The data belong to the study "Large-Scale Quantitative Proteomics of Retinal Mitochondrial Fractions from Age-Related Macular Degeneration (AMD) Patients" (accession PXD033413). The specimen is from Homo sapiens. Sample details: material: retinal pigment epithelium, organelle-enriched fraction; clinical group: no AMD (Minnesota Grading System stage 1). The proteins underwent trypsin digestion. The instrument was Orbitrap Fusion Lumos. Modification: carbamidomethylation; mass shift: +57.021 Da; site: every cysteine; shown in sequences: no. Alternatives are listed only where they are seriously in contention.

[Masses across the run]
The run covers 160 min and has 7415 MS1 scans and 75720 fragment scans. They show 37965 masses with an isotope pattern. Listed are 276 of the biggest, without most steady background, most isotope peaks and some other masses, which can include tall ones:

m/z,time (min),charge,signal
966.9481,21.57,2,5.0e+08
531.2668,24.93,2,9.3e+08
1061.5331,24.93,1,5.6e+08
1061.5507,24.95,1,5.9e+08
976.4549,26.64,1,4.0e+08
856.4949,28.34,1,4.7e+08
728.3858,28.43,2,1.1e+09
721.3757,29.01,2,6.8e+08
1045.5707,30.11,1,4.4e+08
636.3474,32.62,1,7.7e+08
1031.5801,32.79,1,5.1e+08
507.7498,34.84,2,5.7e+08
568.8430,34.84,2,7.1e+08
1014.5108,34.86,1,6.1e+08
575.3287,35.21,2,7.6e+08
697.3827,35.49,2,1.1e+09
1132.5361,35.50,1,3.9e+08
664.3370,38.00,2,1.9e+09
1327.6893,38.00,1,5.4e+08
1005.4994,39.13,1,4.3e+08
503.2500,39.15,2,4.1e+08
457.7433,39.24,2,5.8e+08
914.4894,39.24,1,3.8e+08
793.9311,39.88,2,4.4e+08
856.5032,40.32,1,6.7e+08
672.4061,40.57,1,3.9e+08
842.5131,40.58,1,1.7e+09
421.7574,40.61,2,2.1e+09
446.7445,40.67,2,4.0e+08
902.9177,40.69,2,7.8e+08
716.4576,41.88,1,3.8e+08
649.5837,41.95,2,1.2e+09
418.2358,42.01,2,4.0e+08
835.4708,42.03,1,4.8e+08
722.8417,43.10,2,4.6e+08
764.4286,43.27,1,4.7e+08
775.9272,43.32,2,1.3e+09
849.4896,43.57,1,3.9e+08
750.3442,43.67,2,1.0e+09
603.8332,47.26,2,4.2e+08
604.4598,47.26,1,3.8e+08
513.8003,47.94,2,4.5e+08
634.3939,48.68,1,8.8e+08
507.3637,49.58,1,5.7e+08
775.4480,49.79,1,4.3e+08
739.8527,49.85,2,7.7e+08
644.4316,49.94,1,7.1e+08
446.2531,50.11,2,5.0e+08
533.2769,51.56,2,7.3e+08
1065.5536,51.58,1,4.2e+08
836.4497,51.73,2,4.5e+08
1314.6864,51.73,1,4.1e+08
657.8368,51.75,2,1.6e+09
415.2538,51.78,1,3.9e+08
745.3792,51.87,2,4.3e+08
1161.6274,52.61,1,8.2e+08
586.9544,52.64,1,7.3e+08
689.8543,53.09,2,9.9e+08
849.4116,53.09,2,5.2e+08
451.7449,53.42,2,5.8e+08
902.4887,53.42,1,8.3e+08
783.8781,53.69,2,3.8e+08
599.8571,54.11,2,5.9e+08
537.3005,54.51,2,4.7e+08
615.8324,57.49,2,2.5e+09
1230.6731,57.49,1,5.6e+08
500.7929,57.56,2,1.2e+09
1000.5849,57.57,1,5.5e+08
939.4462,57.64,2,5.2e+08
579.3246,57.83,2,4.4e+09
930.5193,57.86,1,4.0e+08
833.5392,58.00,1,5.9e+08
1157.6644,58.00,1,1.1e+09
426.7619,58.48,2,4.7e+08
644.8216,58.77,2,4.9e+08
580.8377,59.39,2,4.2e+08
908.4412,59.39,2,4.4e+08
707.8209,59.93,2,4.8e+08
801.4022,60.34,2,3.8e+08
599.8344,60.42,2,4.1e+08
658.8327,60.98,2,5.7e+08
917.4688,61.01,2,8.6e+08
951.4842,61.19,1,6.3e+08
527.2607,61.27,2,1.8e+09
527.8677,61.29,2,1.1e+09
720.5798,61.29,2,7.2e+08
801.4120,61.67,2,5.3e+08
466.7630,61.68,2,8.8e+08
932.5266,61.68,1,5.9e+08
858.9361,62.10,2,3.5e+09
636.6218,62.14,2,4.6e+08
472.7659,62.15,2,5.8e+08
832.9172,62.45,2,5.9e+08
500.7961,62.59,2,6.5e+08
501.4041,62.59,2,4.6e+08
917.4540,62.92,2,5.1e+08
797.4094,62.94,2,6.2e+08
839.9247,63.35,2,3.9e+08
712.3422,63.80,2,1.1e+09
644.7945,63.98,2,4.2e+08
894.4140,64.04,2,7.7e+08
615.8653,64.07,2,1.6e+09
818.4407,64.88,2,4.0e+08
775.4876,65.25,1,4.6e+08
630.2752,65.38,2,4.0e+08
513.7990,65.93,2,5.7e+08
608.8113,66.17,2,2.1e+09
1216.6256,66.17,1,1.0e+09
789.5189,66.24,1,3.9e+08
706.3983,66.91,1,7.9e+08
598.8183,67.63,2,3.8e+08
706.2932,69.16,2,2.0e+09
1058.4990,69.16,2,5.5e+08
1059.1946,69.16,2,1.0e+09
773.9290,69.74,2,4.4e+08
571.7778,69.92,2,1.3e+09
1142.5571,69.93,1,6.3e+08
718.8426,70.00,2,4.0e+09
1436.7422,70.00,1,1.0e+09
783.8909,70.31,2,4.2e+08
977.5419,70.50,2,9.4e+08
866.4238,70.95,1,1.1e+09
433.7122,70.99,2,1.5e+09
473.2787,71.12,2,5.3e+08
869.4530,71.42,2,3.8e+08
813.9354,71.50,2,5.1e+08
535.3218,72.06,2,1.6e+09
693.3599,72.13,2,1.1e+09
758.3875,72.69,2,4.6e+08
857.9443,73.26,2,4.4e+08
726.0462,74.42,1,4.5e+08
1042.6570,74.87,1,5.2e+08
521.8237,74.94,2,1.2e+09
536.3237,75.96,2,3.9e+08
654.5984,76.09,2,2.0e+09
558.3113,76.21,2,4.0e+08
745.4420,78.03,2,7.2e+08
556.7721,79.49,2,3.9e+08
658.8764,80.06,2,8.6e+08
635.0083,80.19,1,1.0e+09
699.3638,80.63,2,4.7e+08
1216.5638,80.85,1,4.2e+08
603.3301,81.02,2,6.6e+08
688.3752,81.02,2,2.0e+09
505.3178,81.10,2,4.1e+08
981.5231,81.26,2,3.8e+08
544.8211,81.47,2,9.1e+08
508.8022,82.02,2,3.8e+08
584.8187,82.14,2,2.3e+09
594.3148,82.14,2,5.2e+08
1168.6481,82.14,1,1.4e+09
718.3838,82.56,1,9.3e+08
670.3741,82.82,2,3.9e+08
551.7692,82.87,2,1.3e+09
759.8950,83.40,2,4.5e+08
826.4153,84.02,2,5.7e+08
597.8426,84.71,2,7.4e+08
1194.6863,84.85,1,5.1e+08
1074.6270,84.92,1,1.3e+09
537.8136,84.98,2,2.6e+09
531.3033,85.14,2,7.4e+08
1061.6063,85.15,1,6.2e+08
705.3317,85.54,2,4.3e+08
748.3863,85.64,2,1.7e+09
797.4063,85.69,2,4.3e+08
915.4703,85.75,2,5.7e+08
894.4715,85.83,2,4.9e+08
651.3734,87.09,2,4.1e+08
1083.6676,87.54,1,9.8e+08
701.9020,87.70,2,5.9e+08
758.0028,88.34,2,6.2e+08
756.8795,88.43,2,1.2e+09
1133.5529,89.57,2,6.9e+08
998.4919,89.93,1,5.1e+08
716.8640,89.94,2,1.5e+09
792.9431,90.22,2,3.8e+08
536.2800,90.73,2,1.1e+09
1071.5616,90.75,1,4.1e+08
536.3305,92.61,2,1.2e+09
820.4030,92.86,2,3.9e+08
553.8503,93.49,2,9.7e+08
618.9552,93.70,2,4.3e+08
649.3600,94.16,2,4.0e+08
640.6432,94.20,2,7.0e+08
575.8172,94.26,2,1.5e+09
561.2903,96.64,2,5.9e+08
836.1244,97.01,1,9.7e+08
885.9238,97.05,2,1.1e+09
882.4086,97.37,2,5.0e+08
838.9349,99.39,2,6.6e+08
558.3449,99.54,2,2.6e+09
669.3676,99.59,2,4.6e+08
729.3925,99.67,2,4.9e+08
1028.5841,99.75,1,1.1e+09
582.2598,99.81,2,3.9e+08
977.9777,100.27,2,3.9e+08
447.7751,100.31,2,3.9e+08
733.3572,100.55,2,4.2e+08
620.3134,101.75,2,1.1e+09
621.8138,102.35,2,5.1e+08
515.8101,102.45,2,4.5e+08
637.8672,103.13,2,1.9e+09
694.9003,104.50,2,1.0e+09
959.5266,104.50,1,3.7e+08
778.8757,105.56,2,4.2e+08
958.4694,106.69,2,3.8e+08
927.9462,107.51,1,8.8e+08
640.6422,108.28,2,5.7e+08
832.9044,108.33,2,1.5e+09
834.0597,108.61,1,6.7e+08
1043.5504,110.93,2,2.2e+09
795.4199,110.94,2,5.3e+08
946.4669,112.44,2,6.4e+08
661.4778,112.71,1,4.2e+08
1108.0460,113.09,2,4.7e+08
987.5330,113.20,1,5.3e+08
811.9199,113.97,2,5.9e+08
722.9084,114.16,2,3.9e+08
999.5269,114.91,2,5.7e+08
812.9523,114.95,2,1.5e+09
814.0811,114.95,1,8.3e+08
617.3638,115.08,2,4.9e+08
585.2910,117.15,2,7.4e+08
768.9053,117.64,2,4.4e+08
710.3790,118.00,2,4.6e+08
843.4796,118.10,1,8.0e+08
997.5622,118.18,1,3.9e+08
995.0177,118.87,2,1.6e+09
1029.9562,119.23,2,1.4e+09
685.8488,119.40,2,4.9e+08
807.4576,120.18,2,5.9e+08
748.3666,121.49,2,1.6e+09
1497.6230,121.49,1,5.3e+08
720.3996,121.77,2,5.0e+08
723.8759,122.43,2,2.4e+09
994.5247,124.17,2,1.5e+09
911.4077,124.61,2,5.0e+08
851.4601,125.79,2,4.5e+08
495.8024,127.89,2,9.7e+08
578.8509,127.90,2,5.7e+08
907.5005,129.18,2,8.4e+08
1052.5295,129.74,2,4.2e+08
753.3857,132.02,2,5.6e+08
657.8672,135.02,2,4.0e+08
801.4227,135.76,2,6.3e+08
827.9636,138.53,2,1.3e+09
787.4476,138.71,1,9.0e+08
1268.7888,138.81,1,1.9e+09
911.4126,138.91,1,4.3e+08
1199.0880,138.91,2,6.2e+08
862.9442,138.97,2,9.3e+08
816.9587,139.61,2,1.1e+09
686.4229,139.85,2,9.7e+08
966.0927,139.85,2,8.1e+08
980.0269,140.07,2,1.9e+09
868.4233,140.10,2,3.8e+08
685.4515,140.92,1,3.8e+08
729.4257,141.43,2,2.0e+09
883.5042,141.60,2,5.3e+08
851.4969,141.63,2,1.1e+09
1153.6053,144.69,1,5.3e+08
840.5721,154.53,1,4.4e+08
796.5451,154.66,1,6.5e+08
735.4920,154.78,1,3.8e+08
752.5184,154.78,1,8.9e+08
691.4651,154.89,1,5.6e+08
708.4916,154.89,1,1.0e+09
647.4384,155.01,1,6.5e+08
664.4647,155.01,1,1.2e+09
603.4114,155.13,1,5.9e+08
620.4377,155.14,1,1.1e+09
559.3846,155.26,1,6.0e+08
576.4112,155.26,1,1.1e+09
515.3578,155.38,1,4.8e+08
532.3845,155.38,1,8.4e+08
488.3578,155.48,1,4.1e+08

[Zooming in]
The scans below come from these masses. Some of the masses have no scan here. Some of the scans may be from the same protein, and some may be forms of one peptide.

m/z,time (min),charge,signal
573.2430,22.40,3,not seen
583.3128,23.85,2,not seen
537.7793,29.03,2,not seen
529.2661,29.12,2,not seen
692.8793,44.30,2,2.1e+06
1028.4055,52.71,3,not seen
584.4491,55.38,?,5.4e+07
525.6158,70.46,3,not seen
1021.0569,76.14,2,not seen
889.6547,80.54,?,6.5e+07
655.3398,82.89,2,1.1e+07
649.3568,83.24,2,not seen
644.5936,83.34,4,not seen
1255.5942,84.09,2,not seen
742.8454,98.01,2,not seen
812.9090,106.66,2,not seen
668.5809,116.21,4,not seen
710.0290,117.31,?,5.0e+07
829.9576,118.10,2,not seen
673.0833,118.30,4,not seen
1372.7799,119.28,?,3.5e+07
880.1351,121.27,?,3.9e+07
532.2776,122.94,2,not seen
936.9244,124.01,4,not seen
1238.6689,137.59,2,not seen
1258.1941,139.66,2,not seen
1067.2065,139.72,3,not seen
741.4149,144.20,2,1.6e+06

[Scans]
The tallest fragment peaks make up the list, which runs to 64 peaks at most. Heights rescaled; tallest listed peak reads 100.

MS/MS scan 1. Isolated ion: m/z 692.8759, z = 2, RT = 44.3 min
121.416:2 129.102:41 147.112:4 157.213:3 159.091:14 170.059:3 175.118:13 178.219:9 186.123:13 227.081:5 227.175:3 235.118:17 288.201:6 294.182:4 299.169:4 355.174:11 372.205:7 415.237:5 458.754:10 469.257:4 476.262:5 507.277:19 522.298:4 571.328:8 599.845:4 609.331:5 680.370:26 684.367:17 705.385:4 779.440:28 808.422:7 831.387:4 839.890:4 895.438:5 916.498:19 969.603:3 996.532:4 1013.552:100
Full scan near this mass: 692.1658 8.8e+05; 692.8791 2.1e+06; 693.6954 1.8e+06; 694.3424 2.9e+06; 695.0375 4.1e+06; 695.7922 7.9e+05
Rank 1: WGKPHVASLSFR
Confidence: high
Peak identities: immonium W = 159.091 | y1 = 175.118 | internal-GK = 186.123 | internal-PH = 235.118 | b3-NH3 = 355.174 | b3 = 372.205 | y8(2+) = 458.754 | b4 = 469.257 | y9(2+) = 507.277 | y4 = 522.298 | y10(2+) = 571.328 | y11(2+) = 599.845 | y5 = 609.331 | y6 = 680.370 | precursor-NH3(2+) = 684.367 | b6 = 705.385 | y7 = 779.440 | y8 = 916.498 | y9-NH3 = 996.532 | y9 = 1013.552

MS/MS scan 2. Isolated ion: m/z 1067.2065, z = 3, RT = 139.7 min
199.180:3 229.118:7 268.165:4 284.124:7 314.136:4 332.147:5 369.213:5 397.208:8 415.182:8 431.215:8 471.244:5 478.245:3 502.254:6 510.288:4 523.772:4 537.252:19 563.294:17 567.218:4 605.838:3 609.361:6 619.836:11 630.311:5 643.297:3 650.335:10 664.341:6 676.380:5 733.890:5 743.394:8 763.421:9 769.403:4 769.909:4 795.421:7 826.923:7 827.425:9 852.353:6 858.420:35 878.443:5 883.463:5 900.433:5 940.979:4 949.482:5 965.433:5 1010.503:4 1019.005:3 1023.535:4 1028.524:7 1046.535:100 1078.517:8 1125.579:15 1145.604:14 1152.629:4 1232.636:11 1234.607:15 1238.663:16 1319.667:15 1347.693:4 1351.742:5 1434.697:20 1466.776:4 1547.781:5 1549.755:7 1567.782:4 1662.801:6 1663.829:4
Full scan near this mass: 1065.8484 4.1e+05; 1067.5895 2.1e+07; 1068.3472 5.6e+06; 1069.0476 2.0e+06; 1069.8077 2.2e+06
Rank 1: GHHVAQLDPLGILDADLDSSVPADIISSTDK
Confidence: high
Peak identities: internal-LD = 229.118 | internal-PLG = 268.165 | internal-PAD = 284.124 | b3-H2O = 314.136 | b3 = 332.147 | internal-PADI = 397.208 | internal-LDAD = 415.182 | b4 = 431.215 | b9(2+) = 478.245 | b5 = 502.254 | internal-PADII = 510.288 | y10(2+) = 523.772 | y5 = 537.252 | b11(2+) = 563.294 | internal-PLGILD = 609.361 | b12(2+) = 619.836 | b6 = 630.311 | y6 = 650.335 | b13(2+) = 676.380 | b14(2+) = 733.890 | b7 = 743.394 | y7 = 763.421 | b15(2+) = 769.403 | b15(2+)+i = 769.909 | b16(2+) = 826.923 | b16(2+)+i = 827.425 | b8 = 858.420 | y8 = 878.443 | b17(2+) = 883.463 | b18(2+) = 940.979 | y9 = 949.482 | b20-H2O(2+) = 1019.005 | y10-H2O = 1028.524 | y10 = 1046.535 | b11 = 1125.579 | y11 = 1145.604 | y12 = 1232.636 | b12 = 1238.663 | y13 = 1319.667 | b13 = 1351.742 | y14 = 1434.697 | b14 = 1466.776 | y15 = 1547.781 | y16 = 1662.801

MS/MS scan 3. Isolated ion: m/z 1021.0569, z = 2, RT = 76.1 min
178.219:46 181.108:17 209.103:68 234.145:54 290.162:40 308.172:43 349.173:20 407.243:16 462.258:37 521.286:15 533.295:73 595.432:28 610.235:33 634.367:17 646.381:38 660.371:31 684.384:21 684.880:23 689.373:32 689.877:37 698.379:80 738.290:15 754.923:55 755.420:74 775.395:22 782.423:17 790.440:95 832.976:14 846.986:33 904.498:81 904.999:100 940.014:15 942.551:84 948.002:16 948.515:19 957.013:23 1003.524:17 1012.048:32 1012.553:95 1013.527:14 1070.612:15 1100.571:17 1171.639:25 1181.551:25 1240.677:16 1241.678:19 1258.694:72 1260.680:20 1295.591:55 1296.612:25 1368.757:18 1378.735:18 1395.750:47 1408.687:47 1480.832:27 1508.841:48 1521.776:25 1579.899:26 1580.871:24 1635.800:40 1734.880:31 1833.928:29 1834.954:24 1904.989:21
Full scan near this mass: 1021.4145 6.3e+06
Rank 1: RLLLVMTDQTSHLALDSK
Confidence: high
Peak identities: y2 = 234.145 | y3 = 349.173 | y4 = 462.258 | y5 = 533.295 | b5 = 595.432 | y6 = 646.381 | b12-H2O(2+) = 689.373 | b12-NH3(2+) = 689.877 | b12(2+) = 698.379 | b13(2+) = 754.923 | b13(2+)+i = 755.420 | b14(2+) = 790.440 | b15(2+) = 846.986 | b16(2+) = 904.498 | b16(2+)+i = 904.999 | b8 = 942.551 | b17(2+) = 948.002 | precursor-H2O(2+) = 1012.048 | precursor-NH3(2+) = 1012.553 | b9 = 1070.612 | b11-H2O = 1240.677 | b11-NH3 = 1241.678 | b11 = 1258.694 | b12-NH3 = 1378.735 | b12 = 1395.750 | a13 = 1480.832 | b13 = 1508.841

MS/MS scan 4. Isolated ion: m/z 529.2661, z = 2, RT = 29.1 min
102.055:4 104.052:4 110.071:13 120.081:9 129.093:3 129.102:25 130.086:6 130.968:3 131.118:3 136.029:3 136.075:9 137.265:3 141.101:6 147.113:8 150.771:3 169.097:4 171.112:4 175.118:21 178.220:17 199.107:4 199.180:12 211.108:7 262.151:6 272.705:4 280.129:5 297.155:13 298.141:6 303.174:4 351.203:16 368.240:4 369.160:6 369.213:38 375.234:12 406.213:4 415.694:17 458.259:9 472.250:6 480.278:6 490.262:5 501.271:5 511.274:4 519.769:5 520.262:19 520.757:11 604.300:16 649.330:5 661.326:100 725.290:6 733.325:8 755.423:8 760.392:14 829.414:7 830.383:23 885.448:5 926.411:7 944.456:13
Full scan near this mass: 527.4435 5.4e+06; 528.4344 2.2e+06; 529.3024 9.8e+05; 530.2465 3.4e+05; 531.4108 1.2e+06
Rank 1: LN[Ammonia-loss]SVGNDLSR
Confidence: medium
Peak identities: y1 = 175.118 | b2 = 211.108 | y2 = 262.151 | b3-H2O = 280.129 | b3 = 298.141 | y3 = 375.234 | y4-H2O = 472.250 | y4 = 490.262 | precursor-H2O(2+) = 520.262 | precursor-NH3(2+) = 520.757 | y5 = 604.300 | y6 = 661.326 | y7 = 760.392 | y8-H2O = 829.414 | y9 = 944.456

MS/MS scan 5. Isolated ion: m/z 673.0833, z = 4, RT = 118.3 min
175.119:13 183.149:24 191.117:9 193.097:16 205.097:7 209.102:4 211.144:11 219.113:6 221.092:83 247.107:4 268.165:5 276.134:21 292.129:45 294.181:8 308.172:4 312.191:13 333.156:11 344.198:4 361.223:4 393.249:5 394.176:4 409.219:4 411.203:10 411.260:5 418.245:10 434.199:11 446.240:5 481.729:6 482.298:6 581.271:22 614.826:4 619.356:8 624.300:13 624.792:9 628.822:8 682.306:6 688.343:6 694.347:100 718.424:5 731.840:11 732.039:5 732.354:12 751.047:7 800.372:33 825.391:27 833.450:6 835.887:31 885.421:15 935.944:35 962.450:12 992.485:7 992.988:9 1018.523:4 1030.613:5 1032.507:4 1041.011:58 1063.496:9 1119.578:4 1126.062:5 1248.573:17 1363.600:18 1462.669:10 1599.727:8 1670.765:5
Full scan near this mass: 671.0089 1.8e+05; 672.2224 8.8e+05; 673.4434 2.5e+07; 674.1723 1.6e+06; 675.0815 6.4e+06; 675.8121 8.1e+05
Rank 1: YGAFGLPITVAHVDGQTHMLFGSDR
Confidence: high
Peak identities: y1 = 175.119 | internal-LP-CO = 183.149 | internal-AF-CO = 191.117 | a2 = 193.097 | internal-FG = 205.097 | internal-AH = 209.102 | internal-LP = 211.144 | internal-AF = 219.113 | b2 = 221.092 | internal-GLP = 268.165 | internal-GAF = 276.134 | b3 = 292.129 | internal-PIT-H2O = 294.181 | internal-VAH = 308.172 | internal-PIT = 312.191 | internal-GAFG = 333.156 | internal-TVAH = 409.219 | internal-PITV = 411.260 | y4 = 434.199 | y8(2+) = 481.729 | internal-PITVA = 482.298 | y5 = 581.271 | internal-PITVAH = 619.356 | y17(3+) = 624.300 | y11(2+) = 624.792 | y12(2+) = 682.306 | b7-H2O = 688.343 | y6 = 694.347 | y13(2+) = 731.840 | y20(3+) = 732.039 | y21(3+) = 751.047 | y14(2+) = 800.372 | y7 = 825.391 | y15(2+) = 835.887 | y16(2+) = 885.421 | y17(2+) = 935.944 | y8 = 962.450 | y18(2+) = 992.485 | y18(2+)+i = 992.988 | y19-NH3(2+) = 1032.507 | y19(2+) = 1041.011 | y9 = 1063.496 | y21(2+) = 1126.062 | y11 = 1248.573 | y12 = 1363.600 | y13 = 1462.669 | y14 = 1599.727 | y15 = 1670.765

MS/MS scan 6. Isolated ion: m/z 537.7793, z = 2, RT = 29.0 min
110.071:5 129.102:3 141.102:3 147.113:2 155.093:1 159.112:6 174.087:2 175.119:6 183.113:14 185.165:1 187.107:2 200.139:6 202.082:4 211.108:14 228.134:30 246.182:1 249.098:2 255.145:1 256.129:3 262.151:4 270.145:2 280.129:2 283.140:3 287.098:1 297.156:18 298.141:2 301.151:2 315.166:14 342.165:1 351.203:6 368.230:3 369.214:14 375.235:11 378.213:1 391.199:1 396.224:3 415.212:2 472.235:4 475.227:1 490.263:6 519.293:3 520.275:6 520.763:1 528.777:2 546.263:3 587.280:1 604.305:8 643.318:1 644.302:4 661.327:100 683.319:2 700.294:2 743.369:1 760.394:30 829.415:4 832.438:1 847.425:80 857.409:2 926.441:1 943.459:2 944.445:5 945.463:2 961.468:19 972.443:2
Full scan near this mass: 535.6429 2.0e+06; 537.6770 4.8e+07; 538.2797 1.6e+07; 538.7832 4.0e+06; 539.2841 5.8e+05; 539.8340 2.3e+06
Rank 1: LNSVGNDLSR
Confidence: high
Peak identities: internal-SV-CO = 159.112 | internal-NS-CO = 174.087 | y1 = 175.119 | internal-SV = 187.107 | a2 = 200.139 | internal-NS = 202.082 | b2-NH3 = 211.108 | b2 = 228.134 | y2 = 262.151 | internal-NSV-H2O = 283.140 | internal-GND = 287.098 | b3-H2O = 297.156 | b3-NH3 = 298.141 | internal-NSV = 301.151 | b3 = 315.166 | y3 = 375.235 | b4-H2O = 396.224 | y8-H2O(2+) = 415.212 | y9-H2O(2+) = 472.235 | y4 = 490.263 | precursor-H2O(2+) = 528.777 | y5-NH3 = 587.280 | y5 = 604.305 | y6-H2O = 643.318 | y6-NH3 = 644.302 | y6 = 661.327 | y7-NH3 = 743.369 | y7 = 760.394 | y8-H2O = 829.415 | y8 = 847.425 | y9-H2O = 943.459 | y9-NH3 = 944.445 | y9 = 961.468

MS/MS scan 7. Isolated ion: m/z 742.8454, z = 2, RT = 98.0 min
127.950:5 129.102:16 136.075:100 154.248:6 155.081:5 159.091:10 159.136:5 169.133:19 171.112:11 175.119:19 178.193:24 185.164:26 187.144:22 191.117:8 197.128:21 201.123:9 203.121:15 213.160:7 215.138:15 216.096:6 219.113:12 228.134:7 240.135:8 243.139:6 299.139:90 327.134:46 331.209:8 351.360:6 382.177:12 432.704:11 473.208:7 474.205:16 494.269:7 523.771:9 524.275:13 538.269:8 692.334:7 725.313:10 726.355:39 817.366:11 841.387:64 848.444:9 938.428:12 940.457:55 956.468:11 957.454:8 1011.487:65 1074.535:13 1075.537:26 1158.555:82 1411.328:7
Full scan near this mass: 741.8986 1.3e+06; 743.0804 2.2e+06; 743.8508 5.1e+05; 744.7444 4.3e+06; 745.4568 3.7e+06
Rank 1: YYFAVDTMYVGR
Confidence: high
Peak identities: immonium Y = 136.075 | internal-AV = 171.112 | y1 = 175.119 | internal-FA-CO = 191.117 | internal-FA = 219.113 | a2 = 299.139 | b2 = 327.134 | y3 = 331.209 | internal-YFA = 382.177 | b3 = 474.205 | y4 = 494.269 | y6 = 726.355 | y7 = 841.387 | y8 = 940.457 | y9 = 1011.487 | y10 = 1158.555

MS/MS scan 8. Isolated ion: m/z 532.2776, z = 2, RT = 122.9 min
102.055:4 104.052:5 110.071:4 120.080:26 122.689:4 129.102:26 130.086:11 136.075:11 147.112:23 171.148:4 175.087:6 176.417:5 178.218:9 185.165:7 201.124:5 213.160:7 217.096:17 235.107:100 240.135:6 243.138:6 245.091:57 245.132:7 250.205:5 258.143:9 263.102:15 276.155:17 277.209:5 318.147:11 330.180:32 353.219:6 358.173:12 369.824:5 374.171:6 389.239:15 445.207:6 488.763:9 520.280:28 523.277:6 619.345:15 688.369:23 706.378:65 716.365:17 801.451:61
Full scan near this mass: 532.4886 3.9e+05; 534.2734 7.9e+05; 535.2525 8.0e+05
Rank 1: D[Dehydrated]FLSVMLEK
Confidence: low
Runners-up: DFLS[Dehydrated]VMLEK (very low)
Localization is not certain.
Peak identities for the leading candidate: immonium E = 102.055 | immonium M = 104.052 | immonium F = 120.080 | y1-H2O = 129.102 | y1-NH3 = 130.086 | y1 = 147.112 | internal-LS = 201.124 | a2 = 217.096 | b2 = 245.091 | internal-ML = 245.132 | y2-H2O = 258.143 | y2 = 276.155 | internal-SVM = 318.147 | a3 = 330.180 | b3 = 358.173 | internal-MLE = 374.171 | y3 = 389.239 | b4 = 445.207 | y4 = 520.280 | precursor-H2O(2+) = 523.277 | y5 = 619.345 | y6-H2O = 688.369 | y6 = 706.378 | y7-H2O = 801.451

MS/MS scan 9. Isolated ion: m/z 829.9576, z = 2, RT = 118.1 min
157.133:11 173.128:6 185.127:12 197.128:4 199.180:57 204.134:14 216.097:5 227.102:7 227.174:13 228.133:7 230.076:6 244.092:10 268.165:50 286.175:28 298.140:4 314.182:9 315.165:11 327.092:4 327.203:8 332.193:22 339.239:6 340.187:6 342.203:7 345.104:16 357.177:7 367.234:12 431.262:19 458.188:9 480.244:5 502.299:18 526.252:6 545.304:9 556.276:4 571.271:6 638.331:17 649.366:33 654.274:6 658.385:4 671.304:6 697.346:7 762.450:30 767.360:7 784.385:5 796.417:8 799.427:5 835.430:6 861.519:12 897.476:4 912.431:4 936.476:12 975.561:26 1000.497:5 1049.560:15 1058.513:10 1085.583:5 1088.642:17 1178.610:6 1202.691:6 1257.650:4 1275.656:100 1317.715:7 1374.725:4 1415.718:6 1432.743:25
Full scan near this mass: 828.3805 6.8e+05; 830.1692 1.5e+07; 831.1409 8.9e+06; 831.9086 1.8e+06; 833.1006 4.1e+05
Rank 1: LIDN[Deamidated]NINVIFAVQGK
Confidence: fairly high
Runners-up: LIDNN[Deamidated]INVIFAVQGK (very low)
Localization is not certain.
Peak identities for the leading candidate: a2 = 199.180 | y2 = 204.134 | b2 = 227.174 | internal-NI = 228.133 | internal-N[Deamidated]N = 230.076 | y3-H2O = 314.182 | y3-NH3 = 315.165 | internal-INV = 327.203 | y3 = 332.193 | b3 = 342.203 | internal-DN[Deamidated]N = 345.104 | y4 = 431.262 | internal-IDN[Deamidated]N = 458.188 | y5 = 502.299 | b5 = 571.271 | y6 = 649.366 | y7 = 762.450 | y8 = 861.519 | y9 = 975.561 | y10 = 1088.642 | y11 = 1202.691 | y12 = 1317.715 | y13-NH3 = 1415.718 | y13 = 1432.743

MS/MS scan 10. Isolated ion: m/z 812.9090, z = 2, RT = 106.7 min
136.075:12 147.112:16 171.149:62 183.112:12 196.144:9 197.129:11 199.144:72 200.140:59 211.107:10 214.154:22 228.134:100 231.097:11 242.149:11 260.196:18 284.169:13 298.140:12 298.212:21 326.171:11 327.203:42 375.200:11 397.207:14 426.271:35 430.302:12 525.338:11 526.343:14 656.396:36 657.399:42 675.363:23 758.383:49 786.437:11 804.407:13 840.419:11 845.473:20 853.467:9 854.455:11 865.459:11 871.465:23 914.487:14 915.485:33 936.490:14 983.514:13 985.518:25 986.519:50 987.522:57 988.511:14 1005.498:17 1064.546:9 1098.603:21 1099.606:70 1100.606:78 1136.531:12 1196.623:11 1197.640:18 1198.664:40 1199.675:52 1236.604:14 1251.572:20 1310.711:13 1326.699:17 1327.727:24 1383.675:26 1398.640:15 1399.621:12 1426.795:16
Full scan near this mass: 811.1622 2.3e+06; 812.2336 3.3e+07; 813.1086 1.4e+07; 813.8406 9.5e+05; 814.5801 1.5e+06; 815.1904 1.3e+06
Rank 1: QIFGDQALMRPTTF
Confidence: fairly high
Peak identities: a2 = 214.154 | b2 = 242.149 | precursor-NH3(2+) = 804.407 | y7 = 865.459 | y8 = 936.490 | y9 = 1064.546 | y11 = 1236.604 | y12 = 1383.675

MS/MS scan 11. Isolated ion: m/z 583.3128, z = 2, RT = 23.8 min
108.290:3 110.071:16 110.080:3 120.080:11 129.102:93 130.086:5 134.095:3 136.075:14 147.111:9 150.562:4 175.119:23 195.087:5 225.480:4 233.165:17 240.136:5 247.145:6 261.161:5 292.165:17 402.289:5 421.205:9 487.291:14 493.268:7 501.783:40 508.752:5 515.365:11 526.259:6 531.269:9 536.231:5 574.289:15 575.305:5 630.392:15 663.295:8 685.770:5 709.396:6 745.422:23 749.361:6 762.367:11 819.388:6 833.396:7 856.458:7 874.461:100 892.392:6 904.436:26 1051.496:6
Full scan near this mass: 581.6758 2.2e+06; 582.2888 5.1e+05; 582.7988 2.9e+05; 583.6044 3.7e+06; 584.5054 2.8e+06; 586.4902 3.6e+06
Rank 1: YKEDDLVKR
Confidence: high
Peak identities: immonium Y = 136.075 | y1 = 175.119 | b2 = 292.165 | b3 = 421.205 | y8-NH3(2+) = 493.268 | y8(2+) = 501.783 | y4 = 515.365 | b4 = 536.231 | y5 = 630.392 | y6 = 745.422 | y7-H2O = 856.458 | y7 = 874.461

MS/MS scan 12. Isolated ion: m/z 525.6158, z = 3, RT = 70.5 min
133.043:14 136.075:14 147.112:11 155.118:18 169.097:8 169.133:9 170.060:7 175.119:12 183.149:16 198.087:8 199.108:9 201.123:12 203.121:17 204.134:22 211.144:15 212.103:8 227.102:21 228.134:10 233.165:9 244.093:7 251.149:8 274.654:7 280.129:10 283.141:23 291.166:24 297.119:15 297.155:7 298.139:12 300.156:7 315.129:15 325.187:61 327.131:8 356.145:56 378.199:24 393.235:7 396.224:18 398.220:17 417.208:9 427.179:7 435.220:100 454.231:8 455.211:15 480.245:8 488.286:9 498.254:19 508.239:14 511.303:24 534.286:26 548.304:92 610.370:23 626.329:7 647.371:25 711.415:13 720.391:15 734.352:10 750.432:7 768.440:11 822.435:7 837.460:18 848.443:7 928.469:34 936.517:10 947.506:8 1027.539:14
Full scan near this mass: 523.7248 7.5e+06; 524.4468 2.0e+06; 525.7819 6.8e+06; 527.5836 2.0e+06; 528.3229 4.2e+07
Rank 1: FIHLVTGCVLGSSGK
Confidence: high
Peak identities: immonium C(cam) = 133.043 | y1 = 147.112 | internal-VT = 201.123 | y2 = 204.134 | a2 = 233.165 | internal-IH = 251.149 | y6(2+) = 274.654 | y3 = 291.166 | y4 = 378.199 | b3 = 398.220 | y5-H2O = 417.208 | y5 = 435.220 | b4 = 511.303 | y6 = 548.304 | b5 = 610.370 | y7 = 647.371 | b6 = 711.415 | b7-H2O = 750.432 | b7 = 768.440 | b8 = 928.469 | b9 = 1027.539

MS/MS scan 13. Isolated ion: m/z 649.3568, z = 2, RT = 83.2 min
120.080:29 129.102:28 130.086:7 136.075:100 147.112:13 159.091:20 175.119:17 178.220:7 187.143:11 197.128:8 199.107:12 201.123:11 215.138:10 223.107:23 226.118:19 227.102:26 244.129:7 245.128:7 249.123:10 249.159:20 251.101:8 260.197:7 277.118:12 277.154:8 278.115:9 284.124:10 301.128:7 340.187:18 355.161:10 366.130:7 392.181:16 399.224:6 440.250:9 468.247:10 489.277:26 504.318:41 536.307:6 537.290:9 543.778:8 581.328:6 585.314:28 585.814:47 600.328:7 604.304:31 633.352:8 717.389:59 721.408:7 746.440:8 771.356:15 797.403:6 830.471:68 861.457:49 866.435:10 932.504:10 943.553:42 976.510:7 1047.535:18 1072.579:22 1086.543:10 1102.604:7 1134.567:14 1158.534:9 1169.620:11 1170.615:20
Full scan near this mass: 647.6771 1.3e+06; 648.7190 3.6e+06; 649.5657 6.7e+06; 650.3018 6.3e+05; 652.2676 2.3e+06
Rank 1: AGPELLLDSNIR
Confidence: high
Peak identities: y1 = 175.119 | b3 = 226.118 | internal-GPE = 284.124 | internal-PEL = 340.187 | b4 = 355.161 | a5 = 440.250 | b5 = 468.247 | y4 = 489.277 | b6 = 581.328 | y5 = 604.304 | y6 = 717.389 | y7 = 830.471 | y8 = 943.553
Another precursor seems to contribute: YSDADIEPFLK, charge 2, m/z 649.32; its peaks: y1 = 147.112 | b2 = 251.101 | y2 = 260.197 | b3 = 366.130 | y4 = 504.318 | y6 = 746.440 | y8 = 932.504 | y9 = 1047.535 | y10 = 1134.567

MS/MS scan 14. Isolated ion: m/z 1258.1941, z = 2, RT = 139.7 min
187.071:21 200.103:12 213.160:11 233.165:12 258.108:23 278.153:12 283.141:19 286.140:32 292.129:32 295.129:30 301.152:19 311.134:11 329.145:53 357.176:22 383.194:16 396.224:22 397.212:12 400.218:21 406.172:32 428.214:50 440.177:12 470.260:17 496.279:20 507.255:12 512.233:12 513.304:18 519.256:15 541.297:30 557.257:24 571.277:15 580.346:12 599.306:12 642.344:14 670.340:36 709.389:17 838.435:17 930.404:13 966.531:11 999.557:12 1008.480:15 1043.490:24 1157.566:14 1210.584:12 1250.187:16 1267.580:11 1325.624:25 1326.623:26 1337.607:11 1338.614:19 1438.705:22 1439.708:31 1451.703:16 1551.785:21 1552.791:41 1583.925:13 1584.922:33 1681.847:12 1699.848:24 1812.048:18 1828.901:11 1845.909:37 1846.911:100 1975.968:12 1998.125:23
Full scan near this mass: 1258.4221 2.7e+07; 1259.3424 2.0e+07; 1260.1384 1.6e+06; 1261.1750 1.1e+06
Rank 1: YQNIWNINLQLRPSLITGIMK
Confidence: fairly high
Peak identities: y2 = 278.153 | b2 = 292.129 | b3 = 406.172 | b4 = 519.256 | y14 = 1583.925
Another precursor seems to contribute: AAGEVLEPANLLAEEKDEDLLFE, charge 2, m/z 1258.12; its peaks: b3 = 200.103 | y2 = 295.129 | b4 = 329.145 | b5 = 428.214 | b6 = 541.297 | b7 = 670.340 | b9 = 838.435 | y11 = 1337.607 | y16 = 1845.909

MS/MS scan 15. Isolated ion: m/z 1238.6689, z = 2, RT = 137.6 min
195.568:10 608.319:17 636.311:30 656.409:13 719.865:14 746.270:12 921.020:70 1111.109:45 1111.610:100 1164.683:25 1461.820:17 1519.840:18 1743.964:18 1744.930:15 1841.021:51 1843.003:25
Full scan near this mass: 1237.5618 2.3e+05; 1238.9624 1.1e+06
Rank 1: APSPPWPPQGPLSPGPGSLPLSIAR
Confidence: fairly high
Peak identities: a6 = 608.319 | b6 = 636.311 | y6 = 656.409 | y19(2+) = 921.020 | y22(2+) = 1111.109 | y22(2+)+i = 1111.610 | y12 = 1164.683 | y15 = 1461.820 | y18 = 1743.964 | y19 = 1841.021

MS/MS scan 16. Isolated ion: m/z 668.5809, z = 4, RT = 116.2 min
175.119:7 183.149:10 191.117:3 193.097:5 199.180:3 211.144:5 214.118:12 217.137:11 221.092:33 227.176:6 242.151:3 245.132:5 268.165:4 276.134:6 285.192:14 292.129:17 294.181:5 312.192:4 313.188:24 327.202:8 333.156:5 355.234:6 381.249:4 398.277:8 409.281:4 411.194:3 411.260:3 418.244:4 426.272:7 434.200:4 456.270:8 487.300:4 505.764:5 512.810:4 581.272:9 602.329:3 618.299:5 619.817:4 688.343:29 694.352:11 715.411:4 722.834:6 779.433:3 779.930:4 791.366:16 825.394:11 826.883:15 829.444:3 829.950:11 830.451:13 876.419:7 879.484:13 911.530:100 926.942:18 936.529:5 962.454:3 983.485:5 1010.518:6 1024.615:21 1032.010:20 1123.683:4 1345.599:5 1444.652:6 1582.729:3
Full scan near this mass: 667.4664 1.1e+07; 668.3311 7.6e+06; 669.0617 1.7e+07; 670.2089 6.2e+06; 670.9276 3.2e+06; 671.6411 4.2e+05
Compared with scan 5, this peptide measures about 18.01 Da lighter. Shared peaks include that scan's b2, b3, y1, y4, y5, y6, y7 and y8. Shifted by that mass, divided by the ion's charge: scan 5's y12 to 1345.599, y13 to 1444.652, y13(2+) to 722.834, y14(2+) to 791.366, y15(2+) to 826.883.
Rank 1: YGAFGLPITVAHVD[Dehydrated]GQTHMLFGSDR
Confidence: medium
Runners-up: YGAFGLPITVAHVDGQT[Dehydrated]HMLFGSDR (very low)
Localization is not certain.
Peak identities for the leading candidate: y1 = 175.119 | a2 = 193.097 | b2 = 221.092 | internal-GLP = 268.165 | internal-GAF = 276.134 | b3 = 292.129 | internal-PIT-H2O = 294.181 | internal-PIT = 312.192 | internal-GAFG = 333.156 | internal-GLPI = 381.249 | internal-PITV = 411.260 | y4 = 434.200 | y5 = 581.272 | y17(3+) = 618.299 | y19(3+) = 688.343 | y6 = 694.352 | y13(2+) = 722.834 | y14(2+) = 791.366 | y7 = 825.394 | y15(2+) = 826.883 | y16(2+) = 876.419 | y17(2+) = 926.942 | y8 = 962.454 | y18(2+) = 983.485 | y19(2+) = 1032.010 | y12 = 1345.599 | y13 = 1444.652

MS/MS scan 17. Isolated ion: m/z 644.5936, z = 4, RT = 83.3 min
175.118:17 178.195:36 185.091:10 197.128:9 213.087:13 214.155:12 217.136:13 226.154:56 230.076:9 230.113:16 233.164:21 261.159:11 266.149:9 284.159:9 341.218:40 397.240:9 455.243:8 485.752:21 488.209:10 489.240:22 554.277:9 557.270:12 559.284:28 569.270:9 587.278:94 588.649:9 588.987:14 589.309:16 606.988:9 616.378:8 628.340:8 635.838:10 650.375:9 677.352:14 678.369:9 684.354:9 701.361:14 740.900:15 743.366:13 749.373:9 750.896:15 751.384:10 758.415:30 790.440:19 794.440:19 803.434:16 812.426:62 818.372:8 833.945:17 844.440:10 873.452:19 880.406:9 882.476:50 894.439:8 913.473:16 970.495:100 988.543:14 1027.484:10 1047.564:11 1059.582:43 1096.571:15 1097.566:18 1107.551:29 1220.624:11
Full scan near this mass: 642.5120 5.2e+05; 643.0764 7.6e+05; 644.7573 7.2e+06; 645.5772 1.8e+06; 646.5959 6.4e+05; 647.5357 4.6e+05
Rank 1: ERDSVPKPSVLFLHPDLGVGGAER
Confidence: high
Peak identities: y1 = 175.118 | internal-PS = 185.091 | internal-VP = 197.128 | internal-PD = 213.087 | internal-PK = 226.154 | internal-LF-CO = 233.164 | internal-LF = 261.159 | internal-SVP-H2O = 266.149 | internal-SVP = 284.159 | b8(2+) = 455.243 | y10(2+) = 485.752 | b4 = 488.209 | y5 = 489.240 | y11(2+) = 554.277 | a5 = 559.284 | b5-H2O = 569.270 | b5 = 587.278 | y17(3+) = 588.649 | y17(3+)+i = 588.987 | b12(2+) = 678.369 | y13(2+) = 684.354 | y14(2+) = 740.900 | y8 = 758.415 | y15(2+) = 790.440 | b14-H2O(2+) = 794.440 | b14(2+) = 803.434 | b7 = 812.426 | y16(2+) = 833.945 | y9 = 873.452 | y17(2+) = 882.476 | y10 = 970.495 | y11 = 1107.551 | y12 = 1220.624

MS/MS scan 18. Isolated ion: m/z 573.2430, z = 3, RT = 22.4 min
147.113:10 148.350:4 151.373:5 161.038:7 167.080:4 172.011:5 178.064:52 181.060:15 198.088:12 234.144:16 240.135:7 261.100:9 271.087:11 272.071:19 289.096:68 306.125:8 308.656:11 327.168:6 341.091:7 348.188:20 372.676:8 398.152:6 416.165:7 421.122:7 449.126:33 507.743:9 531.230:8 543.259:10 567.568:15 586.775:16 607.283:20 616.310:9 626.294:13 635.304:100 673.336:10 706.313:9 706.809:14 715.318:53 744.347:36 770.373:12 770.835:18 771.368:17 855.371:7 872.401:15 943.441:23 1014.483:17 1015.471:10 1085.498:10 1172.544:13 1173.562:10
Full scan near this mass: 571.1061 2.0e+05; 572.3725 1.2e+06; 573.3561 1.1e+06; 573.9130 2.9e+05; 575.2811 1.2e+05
Rank 1: CQCPSAAAQHCVNSK
Confidence: high
Peak identities: y1 = 147.113 | y2 = 234.144 | a2 = 261.100 | b2-H2O = 271.087 | b2-NH3 = 272.071 | b2 = 289.096 | internal-PSAA = 327.168 | y3 = 348.188 | y6(2+) = 372.676 | b3 = 449.126 | y9(2+) = 507.743 | y10(2+) = 543.259 | precursor-NH3(3+) = 567.568 | y11(2+) = 586.775 | y5 = 607.283 | y12-H2O(2+) = 626.294 | y12(2+) = 635.304 | y13-H2O(2+) = 706.313 | y13-NH3(2+) = 706.809 | y13(2+) = 715.318 | y6 = 744.347 | y14-NH3(2+) = 770.835 | y7-NH3 = 855.371 | y7 = 872.401 | y8 = 943.441 | y9 = 1014.483 | y11 = 1172.544

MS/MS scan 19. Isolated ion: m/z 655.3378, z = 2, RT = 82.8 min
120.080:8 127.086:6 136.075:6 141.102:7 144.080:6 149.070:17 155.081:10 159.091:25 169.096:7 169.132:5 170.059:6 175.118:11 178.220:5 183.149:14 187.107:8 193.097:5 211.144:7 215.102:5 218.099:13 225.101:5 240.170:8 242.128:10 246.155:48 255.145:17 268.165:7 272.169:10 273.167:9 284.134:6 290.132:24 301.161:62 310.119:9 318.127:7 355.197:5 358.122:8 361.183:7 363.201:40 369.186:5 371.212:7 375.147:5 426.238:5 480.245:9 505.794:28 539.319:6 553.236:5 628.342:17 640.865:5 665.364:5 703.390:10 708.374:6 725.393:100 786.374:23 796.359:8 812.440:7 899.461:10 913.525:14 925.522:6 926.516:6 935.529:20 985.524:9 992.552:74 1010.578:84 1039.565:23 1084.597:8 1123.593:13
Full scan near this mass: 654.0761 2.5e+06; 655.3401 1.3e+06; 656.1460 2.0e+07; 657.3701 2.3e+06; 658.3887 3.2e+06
Rank 1: WMGPIPPAVN[Deamidated]AR
Confidence: high
Peak identities: internal-GP-CO = 127.086 | internal-PA-CO = 141.102 | internal-GP = 155.081 | immonium W = 159.091 | internal-PA = 169.096 | y1 = 175.118 | internal-PI-CO = 183.149 | internal-VN[Deamidated]-CO = 187.107 | internal-PI = 211.144 | internal-VN[Deamidated] = 215.102 | y2 = 246.155 | internal-GPI = 268.165 | a2 = 290.132 | b2 = 318.127 | y3 = 361.183 | y7(2+) = 363.201 | b3 = 375.147 | internal-PPAVN[Deamidated] = 480.245 | y6 = 628.342 | y7 = 725.393 | y9 = 935.529 | y10 = 992.552 | y11 = 1123.593

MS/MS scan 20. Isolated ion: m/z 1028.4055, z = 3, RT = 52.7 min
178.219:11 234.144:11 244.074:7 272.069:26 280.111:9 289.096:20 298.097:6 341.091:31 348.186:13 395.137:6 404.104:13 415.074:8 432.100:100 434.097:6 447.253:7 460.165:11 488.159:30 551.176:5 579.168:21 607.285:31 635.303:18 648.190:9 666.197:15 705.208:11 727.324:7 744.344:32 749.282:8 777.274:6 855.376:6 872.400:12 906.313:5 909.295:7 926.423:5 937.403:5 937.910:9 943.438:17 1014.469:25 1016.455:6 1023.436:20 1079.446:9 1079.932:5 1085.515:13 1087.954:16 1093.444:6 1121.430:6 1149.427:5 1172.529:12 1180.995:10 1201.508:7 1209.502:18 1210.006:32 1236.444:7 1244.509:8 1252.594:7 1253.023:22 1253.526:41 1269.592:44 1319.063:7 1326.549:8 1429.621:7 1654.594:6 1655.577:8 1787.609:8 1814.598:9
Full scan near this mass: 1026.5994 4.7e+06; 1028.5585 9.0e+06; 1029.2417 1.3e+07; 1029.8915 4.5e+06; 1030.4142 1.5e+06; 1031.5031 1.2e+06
Against scan 18, this peptide measures about 1365.49 Da heavier. Recurring here: that scan's y3, y5, y6, y7, y8, y9, y11 and y12(2+). Moved by the same mass: that scan's b2 to 1654.594 (b13 here), b3 to 1814.598 (b14 here).
Rank 1: CQ[Ammonia-loss]CFSGWEGDRCQCPSAAAQHCVNSK
Confidence: medium
Peak identities: y2 = 234.144 | a2 = 244.074 | b2 = 272.069 | internal-CQ = 289.096 | internal-HC = 298.097 | y3 = 348.186 | internal-CFS = 395.137 | a3 = 404.104 | b3-NH3 = 415.074 | b3 = 432.100 | y4 = 447.253 | b4 = 579.168 | y5 = 607.285 | y12(2+) = 635.303 | b5-H2O = 648.190 | b5 = 666.197 | b6-H2O = 705.208 | y6-NH3 = 727.324 | y6 = 744.344 | y7-NH3 = 855.376 | y7 = 872.400 | b7 = 909.295 | y8-NH3 = 926.423 | y16(2+) = 937.403 | y16(2+)+i = 937.910 | y8 = 943.438 | y9 = 1014.469 | y18(2+) = 1023.436 | y19-NH3(2+) = 1079.446 | y10 = 1085.515 | y19(2+) = 1087.954 | y11 = 1172.529 | y20(2+) = 1180.995 | y21(2+) = 1209.502 | y21(2+)+i = 1210.006 | y22-NH3(2+) = 1244.509 | y22(2+) = 1253.023 | y22(2+)+i = 1253.526 | y12 = 1269.592 | y23(2+) = 1326.549 | y13 = 1429.621 | b13 = 1654.594 | b14 = 1814.598

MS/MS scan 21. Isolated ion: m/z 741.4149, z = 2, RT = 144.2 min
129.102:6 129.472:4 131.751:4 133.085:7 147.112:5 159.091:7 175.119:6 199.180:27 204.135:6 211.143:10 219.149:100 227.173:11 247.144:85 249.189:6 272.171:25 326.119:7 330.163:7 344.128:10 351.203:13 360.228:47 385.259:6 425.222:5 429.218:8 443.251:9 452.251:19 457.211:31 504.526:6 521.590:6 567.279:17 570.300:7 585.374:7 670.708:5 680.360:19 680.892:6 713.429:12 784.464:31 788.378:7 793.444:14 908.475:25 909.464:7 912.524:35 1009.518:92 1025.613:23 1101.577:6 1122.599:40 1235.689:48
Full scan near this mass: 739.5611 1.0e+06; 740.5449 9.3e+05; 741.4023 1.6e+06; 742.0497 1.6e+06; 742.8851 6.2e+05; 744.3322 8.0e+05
Rank 1: FVLITDILDTFGK
Confidence: high
Peak identities: y1-H2O = 129.102 | y1 = 147.112 | y2 = 204.135 | a2 = 219.149 | b2 = 247.144 | internal-ITD = 330.163 | y3 = 351.203 | b3 = 360.228 | internal-LITD = 443.251 | y4 = 452.251 | y5 = 567.279 | y6 = 680.360 | b7-H2O = 784.464 | y7 = 793.444 | y8 = 908.475 | y9 = 1009.518 | y10 = 1122.599 | y11 = 1235.689

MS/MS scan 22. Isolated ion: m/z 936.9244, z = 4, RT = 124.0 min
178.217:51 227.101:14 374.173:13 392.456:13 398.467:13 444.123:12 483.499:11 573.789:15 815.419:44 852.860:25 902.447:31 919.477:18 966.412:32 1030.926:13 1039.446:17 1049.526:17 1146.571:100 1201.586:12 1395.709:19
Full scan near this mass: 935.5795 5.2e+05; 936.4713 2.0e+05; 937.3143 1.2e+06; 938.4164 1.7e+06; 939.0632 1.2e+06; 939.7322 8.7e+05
Rank 1: MYFNASGPHHTDTSGTPEFLSSSFPFSPVGNLCR
Confidence: low
Peak identities: internal-PE = 227.101 | internal-PEF = 374.173 | y10(2+) = 573.789 | y7 = 815.419 | b16(2+) = 852.860 | y8 = 902.447 | b19-NH3(2+) = 1030.926 | b19(2+) = 1039.446 | y9 = 1049.526 | y10 = 1146.571

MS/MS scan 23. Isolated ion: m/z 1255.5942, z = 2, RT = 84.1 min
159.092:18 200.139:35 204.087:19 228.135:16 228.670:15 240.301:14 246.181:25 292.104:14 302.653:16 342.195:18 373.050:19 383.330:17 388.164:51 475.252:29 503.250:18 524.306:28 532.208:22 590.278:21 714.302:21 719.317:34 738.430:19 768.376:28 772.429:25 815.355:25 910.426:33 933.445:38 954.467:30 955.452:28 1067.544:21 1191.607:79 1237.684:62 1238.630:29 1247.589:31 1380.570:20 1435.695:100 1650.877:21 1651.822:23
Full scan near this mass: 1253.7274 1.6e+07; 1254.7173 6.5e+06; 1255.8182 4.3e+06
Rank 1: NICWGTQSKPLYETIEDNDVK
Confidence: fairly high
Peak identities: immonium W = 159.092 | a2 = 200.139 | b2 = 228.135 | y2 = 246.181 | b3 = 388.164 | y4 = 475.252 | internal-PLYE = 503.250 | y5 = 590.278 | b6-H2O = 714.302 | y6 = 719.317 | y8 = 933.445 | y12 = 1435.695

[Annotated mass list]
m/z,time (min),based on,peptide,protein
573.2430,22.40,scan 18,CQCPSAAAQHCVNSK,ITGB8
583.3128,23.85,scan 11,YKEDDLVKR,TMEM63B
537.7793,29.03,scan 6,LNSVGNDLSR,ITGB8
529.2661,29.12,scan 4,LN[Ammonia-loss]SVGNDLSR (uncertain),"ITGB8, if the peptide is right"
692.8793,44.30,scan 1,WGKPHVASLSFR,SLC4A2 (or a close relative)
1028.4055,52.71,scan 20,CQ[Ammonia-loss]CFSGWEGDRCQCPSAAAQHCVNSK (uncertain),"ITGB8, if the peptide is right"
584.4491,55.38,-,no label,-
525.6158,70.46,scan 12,FIHLVTGCVLGSSGK,POMT2
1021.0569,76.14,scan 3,RLLLVMTDQTSHLALDSK,ITGB8
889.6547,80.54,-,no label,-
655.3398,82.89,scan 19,WMGPIPPAVN[Deamidated]AR,GSTK1
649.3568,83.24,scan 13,AGPELLLDSNIR,EMC3
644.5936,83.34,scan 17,ERDSVPKPSVLFLHPDLGVGGAER,ALG2
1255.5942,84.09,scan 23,NICWGTQSKPLYETIEDNDVK,MRPS30
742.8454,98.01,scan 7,YYFAVDTMYVGR,YIF1B
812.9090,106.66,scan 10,QIFGDQALMRPTTF,RMC1
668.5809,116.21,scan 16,YGAFGLPITVAHVD[Dehydrated]GQTHMLFGSDR (site uncertain),GSTK1
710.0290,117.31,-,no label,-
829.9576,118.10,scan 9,LIDN[Deamidated]NINVIFAVQGK (site uncertain),ITGB8
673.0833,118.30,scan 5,YGAFGLPITVAHVDGQTHMLFGSDR,GSTK1
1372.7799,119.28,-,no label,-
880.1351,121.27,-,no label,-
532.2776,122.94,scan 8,D[Dehydrated]FLSVMLEK (uncertain),"GSTK1, if the peptide is right"
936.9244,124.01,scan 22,MYFNASGPHHTDTSGTPEFLSSSFPFSPVGNLCR (uncertain),"MTMR10, if the peptide is right"
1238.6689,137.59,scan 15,APSPPWPPQGPLSPGPGSLPLSIAR,MYRF
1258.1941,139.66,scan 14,YQNIWNINLQLRPSLITGIMK,GSTK1
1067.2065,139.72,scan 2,GHHVAQLDPLGILDADLDSSVPADIISSTDK,OGDH
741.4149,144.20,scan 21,FVLITDILDTFGK,VPS35L

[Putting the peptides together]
- Scans 3, 6, 9 and 18: 4 peptides of Integrin beta-8 (ITGB8, P26012). These scans cover residues 166-175, 278-295, 332-346 and 583-597 of its 769 residues. Scans 4 and 20 may belong here too.
- Scans 5, 14, 16 and 19: 3 peptides of Glutathione S-transferase kappa 1 (GSTK1, Q9Y2Q3). These scans cover residues 29-49, 178-202 and 214-225 of its 226 residues. Scan 8 may belong here too.